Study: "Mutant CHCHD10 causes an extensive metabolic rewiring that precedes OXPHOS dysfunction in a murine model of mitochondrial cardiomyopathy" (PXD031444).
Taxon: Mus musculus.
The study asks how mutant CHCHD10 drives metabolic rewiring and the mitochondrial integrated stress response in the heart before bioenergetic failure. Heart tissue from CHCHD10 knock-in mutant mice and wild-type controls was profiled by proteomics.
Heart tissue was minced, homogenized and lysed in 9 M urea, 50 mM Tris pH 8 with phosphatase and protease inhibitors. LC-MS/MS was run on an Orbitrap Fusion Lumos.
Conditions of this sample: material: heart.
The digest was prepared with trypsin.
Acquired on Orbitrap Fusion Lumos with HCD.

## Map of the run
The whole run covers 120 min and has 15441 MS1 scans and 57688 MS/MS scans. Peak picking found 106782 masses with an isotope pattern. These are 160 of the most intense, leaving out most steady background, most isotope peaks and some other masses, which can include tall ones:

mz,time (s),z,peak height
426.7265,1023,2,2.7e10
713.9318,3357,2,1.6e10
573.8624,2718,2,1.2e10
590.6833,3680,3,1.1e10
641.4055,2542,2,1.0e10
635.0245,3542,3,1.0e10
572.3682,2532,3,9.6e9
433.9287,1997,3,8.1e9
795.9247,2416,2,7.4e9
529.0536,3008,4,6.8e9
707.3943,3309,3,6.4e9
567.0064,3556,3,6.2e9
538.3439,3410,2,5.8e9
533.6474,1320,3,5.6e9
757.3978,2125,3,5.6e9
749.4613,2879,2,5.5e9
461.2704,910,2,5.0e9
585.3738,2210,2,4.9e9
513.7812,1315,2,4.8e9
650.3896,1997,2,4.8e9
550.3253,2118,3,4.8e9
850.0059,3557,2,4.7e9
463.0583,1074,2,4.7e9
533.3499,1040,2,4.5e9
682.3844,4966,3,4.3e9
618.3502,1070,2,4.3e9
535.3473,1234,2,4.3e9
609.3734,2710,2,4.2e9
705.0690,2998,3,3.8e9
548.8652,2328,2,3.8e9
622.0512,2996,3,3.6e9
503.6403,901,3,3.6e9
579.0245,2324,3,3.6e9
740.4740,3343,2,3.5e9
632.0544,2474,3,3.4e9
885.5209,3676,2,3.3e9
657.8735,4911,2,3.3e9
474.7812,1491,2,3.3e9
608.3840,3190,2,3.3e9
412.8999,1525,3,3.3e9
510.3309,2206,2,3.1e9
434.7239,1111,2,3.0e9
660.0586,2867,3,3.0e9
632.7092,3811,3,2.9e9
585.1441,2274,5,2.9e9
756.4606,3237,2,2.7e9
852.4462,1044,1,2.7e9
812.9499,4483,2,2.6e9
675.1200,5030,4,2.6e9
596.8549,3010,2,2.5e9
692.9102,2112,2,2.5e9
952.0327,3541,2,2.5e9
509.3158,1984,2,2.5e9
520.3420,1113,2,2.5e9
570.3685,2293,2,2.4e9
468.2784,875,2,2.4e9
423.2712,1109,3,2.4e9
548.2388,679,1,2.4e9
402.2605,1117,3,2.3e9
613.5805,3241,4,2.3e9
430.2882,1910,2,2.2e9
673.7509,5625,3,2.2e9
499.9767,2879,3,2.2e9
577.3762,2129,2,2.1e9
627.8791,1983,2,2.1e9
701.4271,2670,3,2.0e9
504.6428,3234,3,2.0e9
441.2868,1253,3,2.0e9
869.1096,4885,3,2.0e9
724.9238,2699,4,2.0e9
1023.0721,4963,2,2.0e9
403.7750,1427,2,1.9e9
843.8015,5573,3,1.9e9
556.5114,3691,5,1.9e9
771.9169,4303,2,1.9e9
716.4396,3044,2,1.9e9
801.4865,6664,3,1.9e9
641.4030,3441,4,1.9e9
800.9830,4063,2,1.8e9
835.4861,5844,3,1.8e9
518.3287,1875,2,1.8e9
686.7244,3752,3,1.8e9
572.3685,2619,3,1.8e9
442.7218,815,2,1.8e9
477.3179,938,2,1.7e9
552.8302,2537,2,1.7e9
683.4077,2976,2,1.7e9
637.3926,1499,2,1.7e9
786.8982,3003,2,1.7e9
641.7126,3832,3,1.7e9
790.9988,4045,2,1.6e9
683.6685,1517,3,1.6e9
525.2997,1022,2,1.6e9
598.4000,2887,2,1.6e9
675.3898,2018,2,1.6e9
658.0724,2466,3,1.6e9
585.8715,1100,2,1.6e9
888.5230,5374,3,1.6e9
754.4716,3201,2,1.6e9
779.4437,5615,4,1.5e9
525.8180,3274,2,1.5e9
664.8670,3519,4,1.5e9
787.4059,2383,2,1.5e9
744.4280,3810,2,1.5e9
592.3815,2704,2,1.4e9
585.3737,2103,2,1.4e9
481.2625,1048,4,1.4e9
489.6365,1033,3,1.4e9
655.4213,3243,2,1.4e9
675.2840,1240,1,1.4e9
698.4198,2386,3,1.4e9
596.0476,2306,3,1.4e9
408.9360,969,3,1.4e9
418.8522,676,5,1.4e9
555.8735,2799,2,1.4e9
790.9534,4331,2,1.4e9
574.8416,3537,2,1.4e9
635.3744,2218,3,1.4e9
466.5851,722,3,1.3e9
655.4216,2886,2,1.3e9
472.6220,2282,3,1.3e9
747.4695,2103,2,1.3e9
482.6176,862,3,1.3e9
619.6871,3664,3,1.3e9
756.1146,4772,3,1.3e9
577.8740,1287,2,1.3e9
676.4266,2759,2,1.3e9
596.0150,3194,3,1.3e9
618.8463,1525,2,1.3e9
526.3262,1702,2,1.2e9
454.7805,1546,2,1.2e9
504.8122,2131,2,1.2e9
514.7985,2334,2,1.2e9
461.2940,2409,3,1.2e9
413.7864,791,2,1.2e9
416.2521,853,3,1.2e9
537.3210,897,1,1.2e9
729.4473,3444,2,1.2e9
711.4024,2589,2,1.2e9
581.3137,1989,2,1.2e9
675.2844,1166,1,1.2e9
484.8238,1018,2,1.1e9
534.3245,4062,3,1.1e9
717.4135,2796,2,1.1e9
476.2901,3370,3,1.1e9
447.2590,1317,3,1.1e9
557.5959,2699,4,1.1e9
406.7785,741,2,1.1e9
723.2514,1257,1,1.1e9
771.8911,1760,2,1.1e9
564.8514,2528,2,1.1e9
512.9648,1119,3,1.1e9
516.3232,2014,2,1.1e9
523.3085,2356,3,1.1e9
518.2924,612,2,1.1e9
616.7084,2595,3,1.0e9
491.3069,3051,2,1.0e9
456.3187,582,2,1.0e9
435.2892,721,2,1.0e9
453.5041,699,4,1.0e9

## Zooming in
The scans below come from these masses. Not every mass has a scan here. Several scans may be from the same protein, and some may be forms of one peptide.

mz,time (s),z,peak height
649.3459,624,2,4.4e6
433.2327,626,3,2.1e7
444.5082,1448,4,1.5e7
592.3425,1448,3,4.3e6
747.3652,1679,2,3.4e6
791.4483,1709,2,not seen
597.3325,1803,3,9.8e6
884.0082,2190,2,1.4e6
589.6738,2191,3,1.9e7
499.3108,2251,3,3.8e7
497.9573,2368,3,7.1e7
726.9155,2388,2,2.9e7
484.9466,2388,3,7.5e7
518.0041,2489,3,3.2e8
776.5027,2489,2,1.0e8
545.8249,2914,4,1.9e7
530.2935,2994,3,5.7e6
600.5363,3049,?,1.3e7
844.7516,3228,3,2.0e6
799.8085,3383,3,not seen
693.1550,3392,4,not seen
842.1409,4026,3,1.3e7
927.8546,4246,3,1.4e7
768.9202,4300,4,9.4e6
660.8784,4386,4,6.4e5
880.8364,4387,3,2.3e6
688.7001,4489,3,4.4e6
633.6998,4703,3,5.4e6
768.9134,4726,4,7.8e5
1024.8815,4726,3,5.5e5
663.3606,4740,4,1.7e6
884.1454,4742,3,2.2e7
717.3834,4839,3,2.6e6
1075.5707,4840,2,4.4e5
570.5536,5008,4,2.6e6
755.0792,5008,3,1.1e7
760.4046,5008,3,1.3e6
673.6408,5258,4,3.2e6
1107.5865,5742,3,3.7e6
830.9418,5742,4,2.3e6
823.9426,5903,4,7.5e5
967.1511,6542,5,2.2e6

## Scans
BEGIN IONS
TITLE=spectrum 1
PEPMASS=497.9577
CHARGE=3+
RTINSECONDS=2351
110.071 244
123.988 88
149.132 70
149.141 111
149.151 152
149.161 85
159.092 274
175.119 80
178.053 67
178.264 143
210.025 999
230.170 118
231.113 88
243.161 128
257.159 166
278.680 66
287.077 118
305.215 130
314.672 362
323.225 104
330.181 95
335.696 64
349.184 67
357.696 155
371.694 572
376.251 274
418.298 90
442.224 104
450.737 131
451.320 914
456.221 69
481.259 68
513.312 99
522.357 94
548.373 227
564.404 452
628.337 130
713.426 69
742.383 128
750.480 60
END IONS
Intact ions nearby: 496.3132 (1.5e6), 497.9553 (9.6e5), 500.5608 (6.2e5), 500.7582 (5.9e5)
Candidates:
#1 [TMTpro]-AHDNWLK[TMTpro] [99%]
Peaks accounted for:
451.32 → y1
371.69 → b4^2
564.40 → y2
314.67 → b3^2
376.25 → b1
159.09 → W immonium
110.07 → H immonium
257.16 → b2^2
305.22 → whole tag
628.34 → b3
742.38 → b4
513.31 → b2
456.22 → b5-NH3^2
750.48 → y3

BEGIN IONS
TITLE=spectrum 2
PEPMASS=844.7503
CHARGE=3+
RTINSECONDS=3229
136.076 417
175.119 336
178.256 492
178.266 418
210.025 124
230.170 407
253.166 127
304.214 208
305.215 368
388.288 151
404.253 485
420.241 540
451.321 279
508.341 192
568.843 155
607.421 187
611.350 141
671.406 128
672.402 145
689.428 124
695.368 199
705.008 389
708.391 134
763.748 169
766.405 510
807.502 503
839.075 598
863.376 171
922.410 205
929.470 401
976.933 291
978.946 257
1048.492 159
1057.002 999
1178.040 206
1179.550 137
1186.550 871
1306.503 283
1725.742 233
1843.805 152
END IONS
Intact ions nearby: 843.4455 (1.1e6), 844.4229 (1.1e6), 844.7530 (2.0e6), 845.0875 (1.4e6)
Candidates:
#1 [TMTpro]-GAFDAYVAVGGGSTM[Oxidation]DTC[Carbamidomethyl]K[TMTpro] picked at isotope +1 [70%]
Peaks accounted for:
766.41 → b5
136.08 → Y immonium
929.47 → b6
305.22 → whole tag
451.32 → y1
695.37 → b4
611.35 → y2

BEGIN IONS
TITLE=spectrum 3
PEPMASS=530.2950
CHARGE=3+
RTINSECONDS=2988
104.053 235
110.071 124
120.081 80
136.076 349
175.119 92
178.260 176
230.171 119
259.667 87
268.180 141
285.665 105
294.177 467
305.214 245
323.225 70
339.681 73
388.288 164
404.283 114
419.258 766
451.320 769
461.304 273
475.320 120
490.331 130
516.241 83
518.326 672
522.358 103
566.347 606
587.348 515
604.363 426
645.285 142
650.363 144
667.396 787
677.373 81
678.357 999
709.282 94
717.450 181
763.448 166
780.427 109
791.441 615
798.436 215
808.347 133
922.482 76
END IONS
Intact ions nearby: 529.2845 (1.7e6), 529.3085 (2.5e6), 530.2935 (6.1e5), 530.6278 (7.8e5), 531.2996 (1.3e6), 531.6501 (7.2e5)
Candidates:
#1 [TMTpro]-NVC[Carbamidomethyl]LMTDK[TMTpro] [99%]
Peaks accounted for:
678.36 → b3
667.40 → y3
451.32 → y1
419.26 → b1
518.33 → b2
791.44 → b4
566.35 → y2
305.21 → whole tag
104.05 → M immonium
798.44 → y4
763.45 → a4
650.36 → a3
490.33 → a2
780.43 → y4-H2O
922.48 → b5

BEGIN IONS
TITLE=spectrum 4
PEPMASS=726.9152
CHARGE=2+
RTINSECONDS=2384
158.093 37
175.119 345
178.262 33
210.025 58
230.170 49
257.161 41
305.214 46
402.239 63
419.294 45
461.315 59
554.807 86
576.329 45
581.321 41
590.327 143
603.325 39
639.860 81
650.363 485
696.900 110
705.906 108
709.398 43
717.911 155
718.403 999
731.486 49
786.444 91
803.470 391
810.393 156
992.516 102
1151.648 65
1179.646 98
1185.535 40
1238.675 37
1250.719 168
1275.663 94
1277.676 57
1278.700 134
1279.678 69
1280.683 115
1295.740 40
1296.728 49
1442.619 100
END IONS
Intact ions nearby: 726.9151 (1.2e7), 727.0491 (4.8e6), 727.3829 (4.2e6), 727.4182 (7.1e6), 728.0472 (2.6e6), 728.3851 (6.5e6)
Candidates:
#1 [TMTpro]-RLNDFASAVR [99%]
Peaks accounted for:
718.40 → p-NH3^2
650.36 → y6
803.47 → b4
175.12 → y1
717.91 → p-H2O^2
590.33 → b8^2
992.52 → y9
1179.65 → b8
786.44 → b4-NH3
554.81 → b7^2
639.86 → b9^2
1151.65 → a8
461.32 → b1
305.21 → whole tag
581.32 → b8-H2O^2
257.16 → y2-NH3
158.09 → y1-NH3

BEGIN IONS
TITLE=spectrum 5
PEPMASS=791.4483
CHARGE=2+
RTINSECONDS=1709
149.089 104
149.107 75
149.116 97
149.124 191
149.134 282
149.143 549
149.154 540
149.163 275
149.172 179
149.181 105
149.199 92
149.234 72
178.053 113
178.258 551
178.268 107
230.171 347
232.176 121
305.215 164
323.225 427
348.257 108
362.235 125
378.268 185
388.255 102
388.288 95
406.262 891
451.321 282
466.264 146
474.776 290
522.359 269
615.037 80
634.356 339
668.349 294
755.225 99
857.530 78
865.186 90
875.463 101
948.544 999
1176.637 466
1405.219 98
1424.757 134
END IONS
Candidates:
#1 [TMTpro]-TPMPGSGQAK[TMTpro] [70%]
Peaks accounted for:
948.54 → y7
406.26 → b1
1176.64 → y9
634.36 → b3
474.78 → y7^2
451.32 → y1
522.36 → y2
378.27 → a1
305.22 → whole tag
466.26 → y7-NH3^2
875.46 → b6

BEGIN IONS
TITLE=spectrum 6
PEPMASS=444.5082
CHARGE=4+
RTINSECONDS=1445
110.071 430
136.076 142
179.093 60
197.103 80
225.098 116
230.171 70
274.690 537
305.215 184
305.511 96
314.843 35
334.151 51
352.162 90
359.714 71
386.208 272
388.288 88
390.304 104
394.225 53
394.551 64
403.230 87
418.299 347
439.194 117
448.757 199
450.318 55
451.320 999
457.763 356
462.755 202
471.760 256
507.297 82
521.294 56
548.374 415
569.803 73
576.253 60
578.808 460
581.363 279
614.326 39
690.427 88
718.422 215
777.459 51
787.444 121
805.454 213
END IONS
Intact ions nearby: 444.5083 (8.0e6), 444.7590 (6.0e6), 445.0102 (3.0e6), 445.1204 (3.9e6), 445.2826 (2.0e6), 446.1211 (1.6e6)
Candidates:
#1 [TMTpro]-IYHSHVDAPK[TMTpro] [99%]
Peaks accounted for:
451.32 → y1
274.69 → y2^2
578.81 → b7^2
110.07 → H immonium
548.37 → y2
418.30 → b1
581.36 → b2
386.21 → b7^3
471.76 → b5^2
718.42 → b3
805.45 → b4
462.76 → b5-H2O^2
305.22 → whole tag
136.08 → Y immonium
787.44 → b4-H2O
439.19 → internal SHVD
225.10 → internal HS
390.30 → a1
352.16 → internal HVD
690.43 → a3
403.23 → b4^2
197.10 → internal HS-CO
569.80 → b7-H2O^2
359.71 → b3^2
521.29 → b6^2
394.23 → b4-H2O^2
777.46 → a4
614.33 → b8^2
314.84 → b5^3

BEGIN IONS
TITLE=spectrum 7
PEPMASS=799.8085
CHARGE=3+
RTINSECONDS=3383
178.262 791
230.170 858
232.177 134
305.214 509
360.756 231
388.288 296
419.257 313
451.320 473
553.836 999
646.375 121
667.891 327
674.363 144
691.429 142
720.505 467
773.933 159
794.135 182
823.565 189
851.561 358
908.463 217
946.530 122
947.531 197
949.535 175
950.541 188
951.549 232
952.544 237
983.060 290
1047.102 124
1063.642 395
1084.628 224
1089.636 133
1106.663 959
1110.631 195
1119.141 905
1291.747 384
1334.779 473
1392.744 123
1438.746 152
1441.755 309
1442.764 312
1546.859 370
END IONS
Candidates:
#1 [TMTpro]-NK[TMTpro]PDIDAWELRK[TMTpro] [99%]
Peaks accounted for:
553.84 → y6^2
1106.66 → y6
305.21 → whole tag
451.32 → y1
1334.78 → y8
720.51 → y3
1063.64 → b4
1291.75 → b6
1546.86 → y10
851.56 → b2
667.89 → y8^2
419.26 → b1
360.76 → y3^2
823.57 → a2
794.14 → p-NH3^3
773.93 → y10^2
1089.64 → y6-NH3
646.38 → b6^2

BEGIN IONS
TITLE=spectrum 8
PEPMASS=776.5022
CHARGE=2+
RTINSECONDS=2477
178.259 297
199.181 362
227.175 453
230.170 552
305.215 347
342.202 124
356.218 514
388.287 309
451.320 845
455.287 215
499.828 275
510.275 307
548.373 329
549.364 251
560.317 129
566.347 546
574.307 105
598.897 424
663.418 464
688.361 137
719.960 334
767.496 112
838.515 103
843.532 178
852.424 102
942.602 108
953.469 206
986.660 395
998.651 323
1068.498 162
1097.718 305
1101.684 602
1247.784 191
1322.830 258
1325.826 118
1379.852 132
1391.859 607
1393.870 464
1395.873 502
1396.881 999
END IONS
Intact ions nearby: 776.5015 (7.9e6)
Candidates:
#1 ILEVVK[TMTpro]DK[TMTpro] [99%]
Peaks accounted for:
451.32 → y1
1101.68 → b7
566.35 → y2
356.22 → b3
663.42 → y6^2
227.18 → b2
598.90 → y5^2
986.66 → b6
199.18 → a2
305.22 → whole tag
719.96 → y7^2
998.65 → y3
1097.72 → y4
549.36 → y4^2
455.29 → b4
342.20 → internal LEV
1325.83 → y6
767.50 → p-H2O^2

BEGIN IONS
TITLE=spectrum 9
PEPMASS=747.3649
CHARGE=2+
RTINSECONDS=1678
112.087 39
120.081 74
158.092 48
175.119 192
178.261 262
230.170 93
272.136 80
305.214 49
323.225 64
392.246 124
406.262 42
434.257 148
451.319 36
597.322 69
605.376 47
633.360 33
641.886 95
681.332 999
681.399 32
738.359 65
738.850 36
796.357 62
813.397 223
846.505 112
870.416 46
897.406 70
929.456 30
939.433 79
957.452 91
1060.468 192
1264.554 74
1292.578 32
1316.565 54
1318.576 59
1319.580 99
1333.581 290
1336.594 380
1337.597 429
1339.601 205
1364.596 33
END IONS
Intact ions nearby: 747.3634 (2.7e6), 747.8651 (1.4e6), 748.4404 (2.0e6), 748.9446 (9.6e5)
Candidates:
#1 [TMTpro]-EYTDGSFTNR [99%]
Peaks accounted for:
681.33 → y6
813.40 → b4
1060.47 → y9
175.12 → y1
434.26 → b1
957.45 → b6
272.14 → y2-NH3
939.43 → b6-H2O
120.08 → F immonium
897.41 → y8
597.32 → b2
738.36 → p-H2O^2
796.36 → y7
305.21 → whole tag
158.09 → y1-NH3
870.42 → b5
406.26 → a1
112.09 → R-NH3 immonium
738.85 → p-NH3^2
929.46 → a6

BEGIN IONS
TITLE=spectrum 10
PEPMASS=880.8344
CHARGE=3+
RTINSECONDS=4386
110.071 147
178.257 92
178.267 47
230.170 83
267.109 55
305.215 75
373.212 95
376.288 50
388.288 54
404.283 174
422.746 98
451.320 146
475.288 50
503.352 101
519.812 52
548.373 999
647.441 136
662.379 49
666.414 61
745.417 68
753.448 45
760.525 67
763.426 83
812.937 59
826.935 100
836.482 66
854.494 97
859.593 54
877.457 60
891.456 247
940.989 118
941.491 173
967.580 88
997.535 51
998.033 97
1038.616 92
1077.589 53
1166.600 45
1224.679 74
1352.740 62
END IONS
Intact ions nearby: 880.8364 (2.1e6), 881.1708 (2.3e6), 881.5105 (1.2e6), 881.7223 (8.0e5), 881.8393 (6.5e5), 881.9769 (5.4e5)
Candidates:
#1 [TMTpro]-VVYSTLAGEQYHEVLVPK[TMTpro] [99%]
Peaks accounted for:
548.37 → y2
891.46 → b13^2
404.28 → b1
941.49 → b14^2 M+1
110.07 → H immonium
451.32 → y1
647.44 → y3
940.99 → b14^2
503.35 → b2
826.94 → b12^2
998.03 → b15^2 M+1
854.49 → b5
1038.62 → b7
967.58 → b6
305.22 → whole tag
1224.68 → b9
760.53 → y4
836.48 → b5-H2O
1352.74 → b10
666.41 → b3
267.11 → internal HE
859.59 → y5
997.54 → b15^2
376.29 → a1
753.45 → b4

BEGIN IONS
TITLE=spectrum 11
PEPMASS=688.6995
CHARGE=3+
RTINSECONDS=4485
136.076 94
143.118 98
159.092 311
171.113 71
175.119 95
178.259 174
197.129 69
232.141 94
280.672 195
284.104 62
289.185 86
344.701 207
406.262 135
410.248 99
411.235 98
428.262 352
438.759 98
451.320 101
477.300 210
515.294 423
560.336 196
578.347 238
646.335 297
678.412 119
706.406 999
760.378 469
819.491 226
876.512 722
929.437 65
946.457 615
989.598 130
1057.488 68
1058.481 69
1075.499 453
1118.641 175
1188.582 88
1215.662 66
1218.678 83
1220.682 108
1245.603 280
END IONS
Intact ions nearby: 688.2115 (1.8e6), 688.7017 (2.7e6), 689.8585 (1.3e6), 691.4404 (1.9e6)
Candidates:
#1 [TMTpro]-TATQIGIEWNMSPVGR [99%]
Peaks accounted for:
706.41 → b4
876.51 → b6
946.46 → y8
760.38 → y7
1075.50 → y9
515.29 → y5
428.26 → y4
159.09 → W immonium
646.34 → y6
1245.60 → y11
578.35 → b3
819.49 → b5
477.30 → b2
560.34 → b3-H2O
1118.64 → b8
406.26 → b1
989.60 → b7
678.41 → a4
410.25 → y4-H2O
143.12 → internal IG-CO
411.24 → y4-NH3
175.12 → y1
232.14 → y2
1188.58 → y10
171.11 → internal IG
1058.48 → y9-NH3
197.13 → internal PV
1057.49 → y9-H2O
929.44 → y8-NH3

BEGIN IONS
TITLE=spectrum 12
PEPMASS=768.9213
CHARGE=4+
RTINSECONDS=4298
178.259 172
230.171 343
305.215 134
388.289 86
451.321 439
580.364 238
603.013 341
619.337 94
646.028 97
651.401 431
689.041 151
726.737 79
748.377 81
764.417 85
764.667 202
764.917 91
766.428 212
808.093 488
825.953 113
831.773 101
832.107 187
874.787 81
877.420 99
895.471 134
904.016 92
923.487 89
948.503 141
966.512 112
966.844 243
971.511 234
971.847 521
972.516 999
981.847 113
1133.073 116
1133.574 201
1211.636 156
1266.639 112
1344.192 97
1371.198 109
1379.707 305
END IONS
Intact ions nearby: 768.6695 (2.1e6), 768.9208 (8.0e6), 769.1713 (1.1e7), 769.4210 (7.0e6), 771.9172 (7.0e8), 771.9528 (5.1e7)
Candidates:
#1 [TMTpro]-ANEEELK[TMTpro]RLDEELEDAEK[TMTpro] [99%]
Peaks accounted for:
808.09 → b15^3
451.32 → y1
651.40 → y3
603.01 → b10^3
580.36 → y2
766.43 → y4
764.67 → p-NH3^4
832.11 → b16^3 M+1
1211.64 → b15^2
689.04 → b12^3
895.47 → y5
305.22 → whole tag
1266.64 → y8
831.77 → b16^3
877.42 → b5
646.03 → b11^3
619.34 → b3
904.02 → b10^2
764.92 → p-NH3^4 M+1
764.42 → p-H2O^4
874.79 → b17^3
748.38 → b4
726.74 → b13^3

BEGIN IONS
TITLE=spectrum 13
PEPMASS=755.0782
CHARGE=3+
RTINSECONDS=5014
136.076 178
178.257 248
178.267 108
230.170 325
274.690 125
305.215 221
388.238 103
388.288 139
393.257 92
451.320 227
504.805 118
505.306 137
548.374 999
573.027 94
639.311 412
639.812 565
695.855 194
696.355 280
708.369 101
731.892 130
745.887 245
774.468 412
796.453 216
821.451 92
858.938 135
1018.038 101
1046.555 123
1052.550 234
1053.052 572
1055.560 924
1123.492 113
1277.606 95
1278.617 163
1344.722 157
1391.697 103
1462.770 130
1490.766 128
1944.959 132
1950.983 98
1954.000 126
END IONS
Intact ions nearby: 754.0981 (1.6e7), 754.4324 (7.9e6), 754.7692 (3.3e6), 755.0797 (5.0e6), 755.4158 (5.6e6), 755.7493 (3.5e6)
Candidates:
#1 [TMTpro]-GMNTLVGYDLVPEPK[TMTpro] with a sodium ion in place of a proton (+21.982 Da) (unlocalised) [40%]
Peaks accounted for:
548.37 → y2
774.47 → y4
451.32 → y1
305.22 → whole tag
136.08 → Y immonium
274.69 → y2^2
708.37 → b4
1277.61 → b9
821.45 → b5

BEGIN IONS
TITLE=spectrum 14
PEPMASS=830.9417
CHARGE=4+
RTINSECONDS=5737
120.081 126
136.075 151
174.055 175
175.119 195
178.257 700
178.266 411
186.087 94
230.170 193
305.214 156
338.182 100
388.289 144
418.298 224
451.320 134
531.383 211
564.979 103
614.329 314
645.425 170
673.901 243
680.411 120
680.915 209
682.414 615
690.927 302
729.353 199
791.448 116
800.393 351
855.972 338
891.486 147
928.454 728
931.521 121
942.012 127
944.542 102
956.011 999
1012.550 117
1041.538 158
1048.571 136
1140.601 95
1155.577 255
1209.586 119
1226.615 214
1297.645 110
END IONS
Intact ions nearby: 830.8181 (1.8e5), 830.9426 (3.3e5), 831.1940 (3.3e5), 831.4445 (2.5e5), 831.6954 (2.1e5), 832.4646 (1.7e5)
Candidates:
#1 [TMTpro]-LLNNGDK[TMTpro]W[Dioxidation]EAEIAANIQADYLYR [90%]
Peaks accounted for:
956.01 → b11^2
928.45 → y7
682.41 → b7^2
800.39 → y6
855.97 → b9^2
614.33 → y4
1155.58 → y9
673.90 → b7-NH3^2
418.30 → b1
1226.62 → y10
531.38 → b2
729.35 → y5
175.12 → y1
645.43 → b3
1041.54 → y8
305.21 → whole tag
136.08 → Y immonium
891.49 → b10^2
931.52 → b6
1209.59 → y10-NH3
1012.55 → b12^2
791.45 → b8^2
1297.65 → y11
338.18 → y2
1140.60 → b15^2
186.09 → internal AN

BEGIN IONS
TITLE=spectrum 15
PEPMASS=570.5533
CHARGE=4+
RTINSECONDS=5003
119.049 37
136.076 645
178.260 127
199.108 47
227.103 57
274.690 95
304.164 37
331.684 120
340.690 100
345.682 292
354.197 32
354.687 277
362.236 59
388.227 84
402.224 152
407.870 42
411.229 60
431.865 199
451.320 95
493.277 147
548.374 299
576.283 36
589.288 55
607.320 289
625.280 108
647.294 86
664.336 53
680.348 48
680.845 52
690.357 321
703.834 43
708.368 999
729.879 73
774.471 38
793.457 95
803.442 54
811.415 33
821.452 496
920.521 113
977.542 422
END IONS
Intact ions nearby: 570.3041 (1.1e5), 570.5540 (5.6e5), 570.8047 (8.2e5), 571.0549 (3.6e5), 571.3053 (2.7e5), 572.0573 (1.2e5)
Candidates:
#1 [TMTpro]-GMNTLVGYDLVPEPK[TMTpro], carrying a calcium ion in place of two protons (+37.947 Da) at an undetermined site [90%]
Peaks accounted for:
708.37 → b4
136.08 → Y immonium
821.45 → b5
977.54 → b7
690.36 → b4-H2O
548.37 → y2
607.32 → b3
493.28 → b2
920.52 → b6
793.46 → a5
451.32 → y1
274.69 → y2^2
729.88 → y10^2
362.24 → b1
227.10 → internal PE
803.44 → b5-H2O
680.85 → y9^2 M+1
680.35 → y9^2
199.11 → internal PE-CO
774.47 → y4

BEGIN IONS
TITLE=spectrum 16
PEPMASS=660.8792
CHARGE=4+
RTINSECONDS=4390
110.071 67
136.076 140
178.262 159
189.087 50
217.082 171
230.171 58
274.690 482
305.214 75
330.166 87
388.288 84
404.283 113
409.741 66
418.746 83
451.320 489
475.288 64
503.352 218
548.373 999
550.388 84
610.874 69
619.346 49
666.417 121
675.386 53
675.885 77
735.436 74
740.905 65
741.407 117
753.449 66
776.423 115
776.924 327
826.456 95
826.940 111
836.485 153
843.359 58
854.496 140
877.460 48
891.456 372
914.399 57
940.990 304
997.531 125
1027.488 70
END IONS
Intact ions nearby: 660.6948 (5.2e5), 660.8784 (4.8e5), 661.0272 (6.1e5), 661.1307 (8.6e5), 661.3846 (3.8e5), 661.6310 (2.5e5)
The same neutral mass as scan 10, in a different charge state and at about the same time. Recurring here: that scan's b4, b5, b12^2, b13^2, b14^2, b15^2, y1 and y2.
Candidates:
#1 [TMTpro]-VVYSTLAGEQYHEVLVPK[TMTpro] [99%]
Peaks accounted for:
548.37 → y2
451.32 → y1
274.69 → y2^2
891.46 → b13^2
940.99 → b14^2
503.35 → b2
836.49 → b5-H2O
854.50 → b5
136.08 → Y immonium
997.53 → b15^2
666.42 → b3
404.28 → b1
826.94 → b12^2
305.21 → whole tag
735.44 → b4-H2O
110.07 → H immonium
753.45 → b4
189.09 → internal ST

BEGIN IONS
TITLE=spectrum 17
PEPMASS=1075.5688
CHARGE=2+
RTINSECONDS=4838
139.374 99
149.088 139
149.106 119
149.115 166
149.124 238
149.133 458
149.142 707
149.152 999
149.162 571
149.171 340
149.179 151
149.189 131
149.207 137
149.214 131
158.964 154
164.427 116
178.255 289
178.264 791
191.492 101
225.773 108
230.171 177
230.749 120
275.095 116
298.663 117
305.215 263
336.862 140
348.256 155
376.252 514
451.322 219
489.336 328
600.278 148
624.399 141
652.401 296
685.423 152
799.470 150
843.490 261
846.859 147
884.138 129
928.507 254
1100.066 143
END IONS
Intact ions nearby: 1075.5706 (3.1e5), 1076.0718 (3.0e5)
Candidates:
#1 [TMTpro]-ALYFEYTDGTFSK[TMTpro] [99%]
Peaks accounted for:
376.25 → b1
489.34 → b2
652.40 → b3
305.22 → whole tag
843.49 → y5
928.51 → b5
451.32 → y1
348.26 → a1
685.42 → y3
799.47 → b4
624.40 → a3

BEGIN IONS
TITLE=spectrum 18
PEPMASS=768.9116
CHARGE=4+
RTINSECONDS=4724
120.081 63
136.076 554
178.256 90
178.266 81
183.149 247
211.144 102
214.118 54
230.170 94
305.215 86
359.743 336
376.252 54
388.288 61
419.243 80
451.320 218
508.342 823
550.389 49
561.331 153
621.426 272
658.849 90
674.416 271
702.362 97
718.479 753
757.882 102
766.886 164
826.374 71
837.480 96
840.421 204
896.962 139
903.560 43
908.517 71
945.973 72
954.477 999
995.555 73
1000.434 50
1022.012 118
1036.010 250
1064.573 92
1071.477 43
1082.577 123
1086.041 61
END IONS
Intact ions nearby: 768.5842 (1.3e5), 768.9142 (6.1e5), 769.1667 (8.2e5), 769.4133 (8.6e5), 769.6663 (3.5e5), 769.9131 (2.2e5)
Candidates:
#1 [TMTpro]-AANLYASSPHSEFLDYVNAPIGK[TMTpro] [99%]
Peaks accounted for:
954.48 → b15^2
508.34 → y2
718.48 → y4
136.08 → Y immonium
359.74 → y4^2
621.43 → y3
674.42 → b4
1036.01 → b16^2
183.15 → internal PI-CO
451.32 → y1
840.42 → b13^2
766.89 → b12^2
561.33 → b3
896.96 → b14^2
1082.58 → b8
757.88 → b12-H2O^2
211.14 → internal PI
702.36 → b11^2
837.48 → b5
1064.57 → b8-H2O
658.85 → b10^2
305.22 → whole tag
995.56 → b7
908.52 → b6
120.08 → F immonium
376.25 → b1
214.12 → internal VN
903.56 → y6

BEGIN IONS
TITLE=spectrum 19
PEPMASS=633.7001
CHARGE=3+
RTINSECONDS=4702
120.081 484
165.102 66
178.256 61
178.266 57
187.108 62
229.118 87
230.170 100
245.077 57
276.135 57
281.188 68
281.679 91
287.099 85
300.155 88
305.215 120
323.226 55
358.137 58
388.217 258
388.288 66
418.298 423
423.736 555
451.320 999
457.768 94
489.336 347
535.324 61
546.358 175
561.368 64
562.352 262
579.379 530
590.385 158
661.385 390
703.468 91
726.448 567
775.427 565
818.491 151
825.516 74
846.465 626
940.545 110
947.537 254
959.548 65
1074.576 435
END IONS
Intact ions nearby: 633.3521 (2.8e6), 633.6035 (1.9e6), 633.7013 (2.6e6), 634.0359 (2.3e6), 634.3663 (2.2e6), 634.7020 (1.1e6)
Candidates:
#1 [TMTpro]-LAGDNALDVFQK[TMTpro] [99%]
Peaks accounted for:
451.32 → y1
846.47 → b6
726.45 → y3
775.43 → b5
579.38 → y2
120.08 → F immonium
1074.58 → b8
418.30 → b1
661.39 → b4
489.34 → b2
562.35 → y2-NH3
546.36 → b3
305.22 → whole tag
940.55 → y5
281.68 → y2-NH3^2
300.16 → internal ALD
229.12 → internal LD
287.10 → internal GDN
825.52 → y4
959.55 → b7
561.37 → y2-H2O
358.14 → internal AGDN
276.14 → internal FQ

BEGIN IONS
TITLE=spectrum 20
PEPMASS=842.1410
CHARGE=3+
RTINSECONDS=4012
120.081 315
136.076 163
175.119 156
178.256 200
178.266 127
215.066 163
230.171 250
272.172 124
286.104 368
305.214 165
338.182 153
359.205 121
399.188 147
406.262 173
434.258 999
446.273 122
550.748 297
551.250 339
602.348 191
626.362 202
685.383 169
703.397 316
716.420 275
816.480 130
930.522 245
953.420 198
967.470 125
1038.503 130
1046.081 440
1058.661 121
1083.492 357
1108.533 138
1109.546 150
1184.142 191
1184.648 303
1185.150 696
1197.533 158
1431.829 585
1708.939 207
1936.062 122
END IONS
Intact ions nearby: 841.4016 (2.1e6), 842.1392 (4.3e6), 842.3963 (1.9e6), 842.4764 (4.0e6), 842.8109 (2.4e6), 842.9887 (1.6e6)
Candidates:
#1 [TMTpro]-EPATINYPFEK[TMTpro]GPLSPR [99%]
Peaks accounted for:
434.26 → b1
1431.83 → y10
1046.08 → y16^2
703.40 → b4
120.08 → F immonium
716.42 → y10^2
930.52 → b6
1708.94 → y12
626.36 → y6
602.35 → b3
406.26 → a1
685.38 → b4-H2O
305.21 → whole tag
136.08 → Y immonium
175.12 → y1
816.48 → b5
272.17 → y2
359.21 → y3
1058.66 → y7

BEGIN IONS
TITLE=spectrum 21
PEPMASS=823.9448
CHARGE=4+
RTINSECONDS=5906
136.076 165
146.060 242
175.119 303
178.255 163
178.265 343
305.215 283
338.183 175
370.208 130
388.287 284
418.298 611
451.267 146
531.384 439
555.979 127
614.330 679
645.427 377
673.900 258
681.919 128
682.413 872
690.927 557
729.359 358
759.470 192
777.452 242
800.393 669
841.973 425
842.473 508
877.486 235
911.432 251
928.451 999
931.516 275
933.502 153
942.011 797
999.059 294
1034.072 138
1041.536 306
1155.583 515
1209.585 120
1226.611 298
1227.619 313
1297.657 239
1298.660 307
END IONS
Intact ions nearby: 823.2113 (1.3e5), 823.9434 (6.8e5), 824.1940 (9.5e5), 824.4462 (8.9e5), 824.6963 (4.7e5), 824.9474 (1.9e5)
Against scan 14, this peptide measures about 27.99 Da lighter. Recurring here: scan 14's y4, y5, y6, y7, y8, y9, y10 and y11. Moved by the same mass, divided by the ion's charge: scan 14's b8^2 to 777.45, b9^2 to 841.97, b10^2 to 877.49, b11^2 to 942.01.
Candidates:
#1 [TMTpro]-LLNNGDK[TMTpro]W[Trp->Kynurenin]EAEIAANIQADYLYR [90%]
Peaks accounted for:
928.45 → y7
682.41 → b7^2
942.01 → b11^2
614.33 → y4
800.39 → y6
418.30 → b1
1155.58 → y9
842.47 → b9^2 M+1
531.38 → b2
841.97 → b9^2
645.43 → b3
729.36 → y5
1227.62 → y10 M+1
1298.66 → y11 M+1
1041.54 → y8
175.12 → y1
1226.61 → y10
305.22 → whole tag
931.52 → b6
673.90 → b7-NH3^2
911.43 → y7-NH3
777.45 → b8^2
1297.66 → y11
877.49 → b10^2
759.47 → b4
338.18 → y2
136.08 → Y immonium
933.50 → b11-NH3^2
451.27 → y3
1034.07 → b13^2
370.21 → internal IAAN
1209.59 → y10-NH3

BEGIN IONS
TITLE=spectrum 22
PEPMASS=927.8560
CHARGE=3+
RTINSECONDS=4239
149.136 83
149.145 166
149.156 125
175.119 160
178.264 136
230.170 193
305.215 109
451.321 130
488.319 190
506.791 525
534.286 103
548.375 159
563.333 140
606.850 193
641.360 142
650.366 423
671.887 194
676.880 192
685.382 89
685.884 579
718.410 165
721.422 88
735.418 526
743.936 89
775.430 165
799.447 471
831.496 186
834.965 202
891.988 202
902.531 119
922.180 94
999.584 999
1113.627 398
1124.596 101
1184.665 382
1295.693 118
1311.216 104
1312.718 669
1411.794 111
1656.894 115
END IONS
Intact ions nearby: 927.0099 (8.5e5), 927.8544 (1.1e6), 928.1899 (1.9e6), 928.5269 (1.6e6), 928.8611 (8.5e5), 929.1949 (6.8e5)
Candidates:
#1 [TMTpro]-C[Carbamidomethyl]K[TMTpro]DISSAVQANPALTELSLR [99%]
Peaks accounted for:
999.58 → y9
1312.72 → y12
685.88 → b7^2
735.42 → b8^2
506.79 → b3^2
799.45 → b9^2
650.37 → b6^2
1113.63 → y10
1184.67 → y11
834.97 → b10^2
891.99 → b11^2
606.85 → b5^2
676.88 → b7-H2O^2
488.32 → y4
831.50 → y7
718.41 → y6
175.12 → y1
641.36 → b6-H2O^2
563.33 → b4^2
902.53 → y8
1295.69 → y12-NH3
1656.89 → y16
1411.79 → y13
305.22 → whole tag
922.18 → p-NH3^3

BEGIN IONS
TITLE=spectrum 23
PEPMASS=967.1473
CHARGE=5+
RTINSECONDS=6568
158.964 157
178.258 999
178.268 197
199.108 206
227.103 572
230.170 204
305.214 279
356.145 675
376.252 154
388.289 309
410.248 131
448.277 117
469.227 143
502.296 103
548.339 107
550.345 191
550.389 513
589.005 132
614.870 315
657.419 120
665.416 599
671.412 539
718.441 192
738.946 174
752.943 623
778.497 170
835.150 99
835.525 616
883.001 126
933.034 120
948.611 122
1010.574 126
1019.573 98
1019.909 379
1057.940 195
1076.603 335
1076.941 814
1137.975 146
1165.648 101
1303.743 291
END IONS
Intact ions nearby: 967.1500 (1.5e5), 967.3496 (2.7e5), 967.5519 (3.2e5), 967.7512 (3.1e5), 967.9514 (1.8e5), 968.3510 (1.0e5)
Candidates:
#1 [TMTpro]-AGPHK[TMTpro]EIYPYVIQELRPTLNELGISTPEELGLDK[TMTpro]V [90%]
Peaks accounted for:
1076.94 → b23^3 M+1
356.15 → internal PEE
752.94 → b8^2
835.53 → y5
665.42 → y3
227.10 → internal PE
671.41 → b7^2
550.39 → y2
1019.91 → b21^3
1076.60 → b23^3
614.87 → b6^2
1303.74 → y9
305.21 → whole tag
199.11 → internal PT
718.44 → internal GLDK[TMTpro]
550.35 → b5^2
778.50 → y4
376.25 → b1
469.23 → internal PEEL
589.01 → b10^3
410.25 → b6^3
883.00 → b10^2
948.61 → y6
548.34 → internal DK[TMTpro]
502.30 → b8^3
1165.65 → b15-NH3^2
835.15 → b16^3

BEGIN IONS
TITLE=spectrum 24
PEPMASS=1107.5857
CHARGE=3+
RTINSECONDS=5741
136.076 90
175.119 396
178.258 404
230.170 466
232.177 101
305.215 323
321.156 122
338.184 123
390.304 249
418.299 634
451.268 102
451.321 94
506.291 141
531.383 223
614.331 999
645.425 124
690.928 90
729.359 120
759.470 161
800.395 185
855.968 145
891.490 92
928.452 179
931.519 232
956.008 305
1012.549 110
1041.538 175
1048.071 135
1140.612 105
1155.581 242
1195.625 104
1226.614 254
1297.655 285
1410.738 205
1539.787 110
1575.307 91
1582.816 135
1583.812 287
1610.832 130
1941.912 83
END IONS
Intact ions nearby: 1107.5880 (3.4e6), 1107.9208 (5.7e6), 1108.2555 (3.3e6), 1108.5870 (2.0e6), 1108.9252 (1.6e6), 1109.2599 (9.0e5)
The same neutral mass as scan 14, in a different charge state and at about the same time. The peaks in common include scan 14's y4, y5, y6, y7, y8, y9, y10 and y11.
Candidates:
#1 [TMTpro]-LLNNGDK[TMTpro]W[Dioxidation]EAEIAANIQADYLYR [90%]
Peaks accounted for:
614.33 → y4
418.30 → b1
175.12 → y1
305.22 → whole tag
956.01 → b11^2
1297.66 → y11
1226.61 → y10
390.30 → a1
1155.58 → y9
931.52 → b6
531.38 → b2
1410.74 → y12
800.40 → y6
928.45 → y7
1041.54 → y8
759.47 → b4
855.97 → b9^2
1048.07 → b13^2
1610.83 → y14
645.43 → b3
338.18 → y2
321.16 → y2-NH3
729.36 → y5
1012.55 → b12^2
1539.79 → y13
1140.61 → b15^2
1195.63 → y17^2
451.27 → y3
891.49 → b10^2
136.08 → Y immonium

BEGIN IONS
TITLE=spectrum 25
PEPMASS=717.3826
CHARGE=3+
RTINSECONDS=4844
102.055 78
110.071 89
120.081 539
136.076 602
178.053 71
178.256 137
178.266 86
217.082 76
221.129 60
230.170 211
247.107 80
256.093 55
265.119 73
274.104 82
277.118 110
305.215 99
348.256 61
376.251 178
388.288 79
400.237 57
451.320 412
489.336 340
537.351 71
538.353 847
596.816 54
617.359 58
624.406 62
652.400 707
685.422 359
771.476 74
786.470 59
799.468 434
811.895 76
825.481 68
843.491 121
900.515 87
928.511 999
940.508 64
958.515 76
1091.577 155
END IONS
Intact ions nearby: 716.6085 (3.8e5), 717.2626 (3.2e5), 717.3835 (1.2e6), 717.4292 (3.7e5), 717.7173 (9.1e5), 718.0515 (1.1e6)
Same neutral mass as scan 17, in a different charge state and at about the same time. Shared peaks include that scan's b1, b2, b3, b4, b5, y1, y3 and y5.
Candidates:
#1 [TMTpro]-ALYFEYTDGTFSK[TMTpro] [99%]
Peaks accounted for:
928.51 → b5
538.35 → y2
652.40 → b3
136.08 → Y immonium
120.08 → F immonium
799.47 → b4
451.32 → y1
685.42 → y3
489.34 → b2
376.25 → b1
1091.58 → b6
843.49 → y5
277.12 → internal FE
305.22 → whole tag
900.52 → a5
274.10 → internal TDG
247.11 → internal YT-H2O
102.06 → E immonium
217.08 → internal TD
958.52 → y6
771.48 → a4
265.12 → internal YT
825.48 → y5-H2O
940.51 → y6-H2O
624.41 → a3
348.26 → a1
786.47 → y4
256.09 → internal TDG-H2O

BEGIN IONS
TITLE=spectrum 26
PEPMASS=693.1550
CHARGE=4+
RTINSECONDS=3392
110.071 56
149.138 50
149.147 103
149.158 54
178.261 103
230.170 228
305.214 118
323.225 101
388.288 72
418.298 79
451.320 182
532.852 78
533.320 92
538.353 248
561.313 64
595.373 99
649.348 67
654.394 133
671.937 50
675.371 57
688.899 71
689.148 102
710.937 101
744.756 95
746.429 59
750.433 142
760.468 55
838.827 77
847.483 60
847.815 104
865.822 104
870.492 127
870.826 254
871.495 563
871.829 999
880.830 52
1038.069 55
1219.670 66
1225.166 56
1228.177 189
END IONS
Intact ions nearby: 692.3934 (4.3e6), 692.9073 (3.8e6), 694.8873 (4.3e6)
Candidates:
#1 [TMTpro]-IDK[TMTpro]VNEIVETNRPDSK[TMTpro] [99%]
Peaks accounted for:
538.35 → y2
451.32 → y1
750.43 → y4
654.39 → b6^2
305.21 → whole tag
689.15 → p-NH3^4 M+1
710.94 → b7^2
744.76 → b14^3
418.30 → b1
532.85 → b4^2
688.90 → p-NH3^4
561.31 → y7^2
746.43 → y14^3
675.37 → y9^2
760.47 → b8^2

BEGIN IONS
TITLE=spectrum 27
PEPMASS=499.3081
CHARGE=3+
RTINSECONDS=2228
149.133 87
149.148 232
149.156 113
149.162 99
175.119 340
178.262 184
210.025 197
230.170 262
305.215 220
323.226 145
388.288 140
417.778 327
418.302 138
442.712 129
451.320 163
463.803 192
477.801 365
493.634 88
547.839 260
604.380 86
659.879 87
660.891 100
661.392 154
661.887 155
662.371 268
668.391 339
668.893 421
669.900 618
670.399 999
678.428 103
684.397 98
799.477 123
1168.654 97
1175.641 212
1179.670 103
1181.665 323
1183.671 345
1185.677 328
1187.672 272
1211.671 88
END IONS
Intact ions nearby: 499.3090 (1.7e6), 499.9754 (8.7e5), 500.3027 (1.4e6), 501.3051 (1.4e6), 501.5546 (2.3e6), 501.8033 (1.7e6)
Candidates:
#1 [TMTpro]-LEDK[TMTpro]LNR [98%]
Peaks accounted for:
175.12 → y1
417.78 → y4^2
662.37 → b3
547.84 → b4^2
305.22 → whole tag
418.30 → b1
493.63 → p-NH3^3
604.38 → b5^2

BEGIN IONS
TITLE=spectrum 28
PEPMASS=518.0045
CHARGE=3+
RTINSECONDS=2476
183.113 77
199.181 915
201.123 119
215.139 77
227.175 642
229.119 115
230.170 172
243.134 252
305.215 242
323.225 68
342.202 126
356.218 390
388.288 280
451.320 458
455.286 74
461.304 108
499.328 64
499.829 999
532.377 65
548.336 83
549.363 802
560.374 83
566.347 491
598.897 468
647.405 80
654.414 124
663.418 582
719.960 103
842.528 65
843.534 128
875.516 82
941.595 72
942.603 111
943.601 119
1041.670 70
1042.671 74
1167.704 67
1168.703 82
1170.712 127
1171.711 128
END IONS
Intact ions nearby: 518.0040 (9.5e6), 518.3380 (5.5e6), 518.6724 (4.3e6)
Same neutral mass as scan 8, at another charge and at about the same time. Shared peaks include that scan's b3, b4, y1, y2, y4^2, y5^2, y6^2 and y7^2.
Candidates:
#1 ILEVVK[TMTpro]DK[TMTpro] [99%]
Peaks accounted for:
499.83 → y3^2
199.18 → a2
549.36 → y4^2
227.18 → b2
663.42 → y6^2
566.35 → y2
598.90 → y5^2
451.32 → y1
356.22 → b3
243.13 → internal LE
305.22 → whole tag
342.20 → internal LEV
654.41 → y6-H2O^2
201.12 → internal EV-CO
229.12 → internal EV
719.96 → y7^2
548.34 → y2-H2O
647.41 → internal VK[TMTpro]D
215.14 → internal LE-CO
455.29 → b4
532.38 → internal VK[TMTpro]

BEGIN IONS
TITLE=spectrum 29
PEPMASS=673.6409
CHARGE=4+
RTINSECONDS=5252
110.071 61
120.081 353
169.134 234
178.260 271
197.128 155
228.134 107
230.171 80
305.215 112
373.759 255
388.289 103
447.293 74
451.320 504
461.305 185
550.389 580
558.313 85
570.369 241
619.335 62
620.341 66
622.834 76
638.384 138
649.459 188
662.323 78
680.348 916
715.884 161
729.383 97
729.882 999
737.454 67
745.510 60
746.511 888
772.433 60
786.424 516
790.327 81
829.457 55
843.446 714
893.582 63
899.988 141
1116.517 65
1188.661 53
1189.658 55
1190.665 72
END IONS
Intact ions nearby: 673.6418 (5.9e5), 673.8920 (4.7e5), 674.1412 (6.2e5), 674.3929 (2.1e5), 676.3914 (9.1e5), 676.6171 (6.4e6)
Candidates:
#1 HK[TMTpro]PAFTEEDVLNIFPVVK[TMTpro] [99%]
Peaks accounted for:
729.88 → b10^2
680.35 → b9^2
746.51 → y4
843.45 → b12^2
550.39 → y2
786.42 → b11^2
451.32 → y1
120.08 → F immonium
373.76 → y4^2
570.37 → b2
169.13 → internal PV-CO
649.46 → y3
197.13 → internal PV
899.99 → b13^2
305.22 → whole tag
228.13 → internal LN
558.31 → b7^2
622.83 → b8^2
447.29 → y5^2
893.58 → y5
110.07 → H immonium

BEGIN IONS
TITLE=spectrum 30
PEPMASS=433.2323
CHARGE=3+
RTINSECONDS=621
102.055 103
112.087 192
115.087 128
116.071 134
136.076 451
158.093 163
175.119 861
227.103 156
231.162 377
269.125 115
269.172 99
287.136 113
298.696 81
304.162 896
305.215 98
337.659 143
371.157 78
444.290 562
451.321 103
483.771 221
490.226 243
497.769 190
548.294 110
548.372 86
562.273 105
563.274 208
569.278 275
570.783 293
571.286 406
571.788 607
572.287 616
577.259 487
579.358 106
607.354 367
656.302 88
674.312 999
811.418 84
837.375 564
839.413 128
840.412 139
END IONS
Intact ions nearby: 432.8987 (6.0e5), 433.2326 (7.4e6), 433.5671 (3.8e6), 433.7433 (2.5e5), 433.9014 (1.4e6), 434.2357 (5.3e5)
Candidates:
#1 [TMTpro]-RYPSGEER [99%]
Peaks accounted for:
674.31 → y6
304.16 → y2
175.12 → y1
837.38 → y7
577.26 → y5
136.08 → Y immonium
231.16 → b1^2
607.35 → b2-NH3
490.23 → y4
112.09 → R-NH3 immonium
497.77 → b6^2
158.09 → y1-NH3
337.66 → y6^2
287.14 → y2-NH3
102.06 → E immonium
305.22 → whole tag
656.30 → y6-H2O
371.16 → internal PSGE

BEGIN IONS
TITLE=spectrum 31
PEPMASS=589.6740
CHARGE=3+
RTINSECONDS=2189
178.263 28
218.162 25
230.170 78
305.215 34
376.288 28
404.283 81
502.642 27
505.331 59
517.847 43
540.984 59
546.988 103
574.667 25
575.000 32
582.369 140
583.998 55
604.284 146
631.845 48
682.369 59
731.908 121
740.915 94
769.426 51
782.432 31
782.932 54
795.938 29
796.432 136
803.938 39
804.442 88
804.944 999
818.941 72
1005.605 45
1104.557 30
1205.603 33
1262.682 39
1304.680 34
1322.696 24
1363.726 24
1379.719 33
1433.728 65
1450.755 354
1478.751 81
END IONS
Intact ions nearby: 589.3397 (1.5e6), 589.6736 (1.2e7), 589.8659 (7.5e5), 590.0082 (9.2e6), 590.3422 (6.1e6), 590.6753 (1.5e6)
Candidates:
#1 [TMTpro]-VTPK[TMTpro]EWRDQ [99%]
Peaks accounted for:
604.28 → y4
582.37 → b5^2
404.28 → b1
682.37 → y8^2
505.33 → b2
584.00 → p-NH3^3
631.85 → y7^2
517.85 → b4^2
1262.68 → y7
305.22 → whole tag
376.29 → a1
1363.73 → y8

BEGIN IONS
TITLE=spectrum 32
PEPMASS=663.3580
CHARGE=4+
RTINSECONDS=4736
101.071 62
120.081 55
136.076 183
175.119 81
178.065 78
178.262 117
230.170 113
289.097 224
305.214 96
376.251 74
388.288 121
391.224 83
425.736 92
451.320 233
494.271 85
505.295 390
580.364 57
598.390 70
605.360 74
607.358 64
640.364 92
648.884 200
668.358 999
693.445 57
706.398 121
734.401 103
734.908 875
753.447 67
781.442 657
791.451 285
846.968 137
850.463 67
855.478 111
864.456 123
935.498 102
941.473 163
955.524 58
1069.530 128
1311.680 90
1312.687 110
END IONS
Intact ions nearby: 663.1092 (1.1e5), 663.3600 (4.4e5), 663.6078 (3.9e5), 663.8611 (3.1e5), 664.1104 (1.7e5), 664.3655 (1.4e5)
Candidates:
#1 [TMTpro]-AEYLC[Carbamidomethyl]QIGDK[TMTpro]EGALTAFR [99%]
Peaks accounted for:
668.36 → b3
734.91 → y11^2
781.44 → b4
505.30 → b2
791.45 → y12^2
289.10 → internal C[Carbamidomethyl]Q
648.88 → y9^2
136.08 → Y immonium
941.47 → b5
846.97 → y13-NH3^2
1069.53 → b6
864.46 → y8
706.40 → y10^2
855.48 → y13^2
734.40 → internal GDK[TMTpro]E
935.50 → y14^2
305.21 → whole tag
640.36 → a3
494.27 → y4
175.12 → y1
376.25 → b1
605.36 → internal GDK[TMTpro]
753.45 → a4
607.36 → y5
101.07 → Q immonium
120.08 → F immonium

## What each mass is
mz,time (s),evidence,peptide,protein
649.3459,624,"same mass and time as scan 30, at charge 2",[TMTpro]-RYPSGEER,Ndufs8
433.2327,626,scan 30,[TMTpro]-RYPSGEER,Ndufs8
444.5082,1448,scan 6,[TMTpro]-IYHSHVDAPK[TMTpro],Cp
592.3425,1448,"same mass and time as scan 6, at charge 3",[TMTpro]-IYHSHVDAPK[TMTpro],Cp
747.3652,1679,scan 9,[TMTpro]-EYTDGSFTNR,Cp
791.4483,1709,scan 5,[TMTpro]-TPMPGSGQAK[TMTpro] (uncertain),"Nde1, if the peptide is right"
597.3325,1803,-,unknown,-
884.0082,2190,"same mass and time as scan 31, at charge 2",[TMTpro]-VTPK[TMTpro]EWRDQ,Cox7b
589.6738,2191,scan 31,[TMTpro]-VTPK[TMTpro]EWRDQ,Cox7b
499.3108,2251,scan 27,[TMTpro]-LEDK[TMTpro]LNR,Nrbp1
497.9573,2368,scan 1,[TMTpro]-AHDNWLK[TMTpro],Mia3
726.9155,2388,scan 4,[TMTpro]-RLNDFASAVR,Cox5a
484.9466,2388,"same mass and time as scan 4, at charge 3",[TMTpro]-RLNDFASAVR,Cox5a
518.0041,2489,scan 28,ILEVVK[TMTpro]DK[TMTpro],Cox5a
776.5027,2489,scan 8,ILEVVK[TMTpro]DK[TMTpro],Cox5a
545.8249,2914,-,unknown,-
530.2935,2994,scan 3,[TMTpro]-NVC[Carbamidomethyl]LMTDK[TMTpro],Adhfe1
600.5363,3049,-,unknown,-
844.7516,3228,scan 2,[TMTpro]-GAFDAYVAVGGGSTM[Oxidation]DTC[Carbamidomethyl]K[TMTpro] picked at isotope +1 (uncertain),"Adhfe1, if the peptide is right"
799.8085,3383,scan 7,[TMTpro]-NK[TMTpro]PDIDAWELRK[TMTpro],Cox5a
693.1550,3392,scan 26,[TMTpro]-IDK[TMTpro]VNEIVETNRPDSK[TMTpro],Psmd6
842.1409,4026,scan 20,[TMTpro]-EPATINYPFEK[TMTpro]GPLSPR,Ndufs8
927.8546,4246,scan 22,[TMTpro]-C[Carbamidomethyl]K[TMTpro]DISSAVQANPALTELSLR,Rnh1
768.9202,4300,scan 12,[TMTpro]-ANEEELK[TMTpro]RLDEELEDAEK[TMTpro],Psmd6
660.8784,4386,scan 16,[TMTpro]-VVYSTLAGEQYHEVLVPK[TMTpro],Tnr
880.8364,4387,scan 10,[TMTpro]-VVYSTLAGEQYHEVLVPK[TMTpro],Tnr
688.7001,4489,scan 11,[TMTpro]-TATQIGIEWNMSPVGR,Cox7b
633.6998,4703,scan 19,[TMTpro]-LAGDNALDVFQK[TMTpro],Alox12
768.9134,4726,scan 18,[TMTpro]-AANLYASSPHSEFLDYVNAPIGK[TMTpro],Adhfe1
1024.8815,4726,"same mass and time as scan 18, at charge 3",[TMTpro]-AANLYASSPHSEFLDYVNAPIGK[TMTpro],Adhfe1
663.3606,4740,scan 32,[TMTpro]-AEYLC[Carbamidomethyl]QIGDK[TMTpro]EGALTAFR,Psmd6
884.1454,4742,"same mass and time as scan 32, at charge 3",[TMTpro]-AEYLC[Carbamidomethyl]QIGDK[TMTpro]EGALTAFR,Psmd6
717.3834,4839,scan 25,[TMTpro]-ALYFEYTDGTFSK[TMTpro],Cp
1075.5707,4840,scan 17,[TMTpro]-ALYFEYTDGTFSK[TMTpro],Cp
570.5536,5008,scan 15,"[TMTpro]-GMNTLVGYDLVPEPK[TMTpro], carrying a calcium ion in place of two protons (+37.947 Da) at an undetermined site",Cox5a
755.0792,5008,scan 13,"[TMTpro]-GMNTLVGYDLVPEPK[TMTpro] plus a sodium ion in place of a proton (+21.982 Da), site not determined (only a guess)","Cox5a, if the peptide is right"
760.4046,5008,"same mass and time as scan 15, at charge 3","[TMTpro]-GMNTLVGYDLVPEPK[TMTpro] plus a calcium ion in place of two protons (+37.947 Da), site not determined",Cox5a
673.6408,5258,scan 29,HK[TMTpro]PAFTEEDVLNIFPVVK[TMTpro],Cluh
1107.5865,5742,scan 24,[TMTpro]-LLNNGDK[TMTpro]W[Dioxidation]EAEIAANIQADYLYR,Ndufs8
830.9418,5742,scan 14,[TMTpro]-LLNNGDK[TMTpro]W[Dioxidation]EAEIAANIQADYLYR,Ndufs8
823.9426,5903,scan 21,[TMTpro]-LLNNGDK[TMTpro]W[Trp->Kynurenin]EAEIAANIQADYLYR,Ndufs8
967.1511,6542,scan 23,[TMTpro]-AGPHK[TMTpro]EIYPYVIQELRPTLNELGISTPEELGLDK[TMTpro]V,Cox5a

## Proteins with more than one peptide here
- Scans 3 and 18: 2 peptides of Hydroxyacid-oxoacid transhydrogenase, mitochondrial (Adhfe1, Q8R0N6). These scans cover residues 73-80 and 146-168 of its 465 residues. Scan 2 may belong here too.
- Scans 4, 7, 8, 15, 23 and 28: 5 peptides of Cytochrome c oxidase subunit 5A, mitochondrial (Cox5a, P12787). These scans cover residues 57-83 and 94-146 of its 146 residues. Scan 13 may belong here too.
- Scans 6, 9, 17 and 25: 3 peptides of Ceruloplasmin (Cp, Q61147). These scans cover residues 70-82, 177-186 and 426-435 of its 1061 residues.
- Scans 11 and 31: 2 peptides of Cytochrome c oxidase subunit 7B, mitochondrial (Cox7b, P56393). These scans cover residues 56-80 of its 80 residues.
- Scans 12, 26 and 32: 3 peptides of 26S proteasome non-ATPase regulatory subunit 6 (Psmd6, Q99JI4). These scans cover residues 76-93, 108-125 and 347-362 of its 389 residues.
- Scans 14, 20, 21, 24 and 30: 3 peptides of NADH dehydrogenase [ubiquinone] iron-sulfur protein 8, mitochondrial (Ndufs8, Q8K3J1). These scans cover residues 80-96, 105-112 and 190-212 of its 212 residues.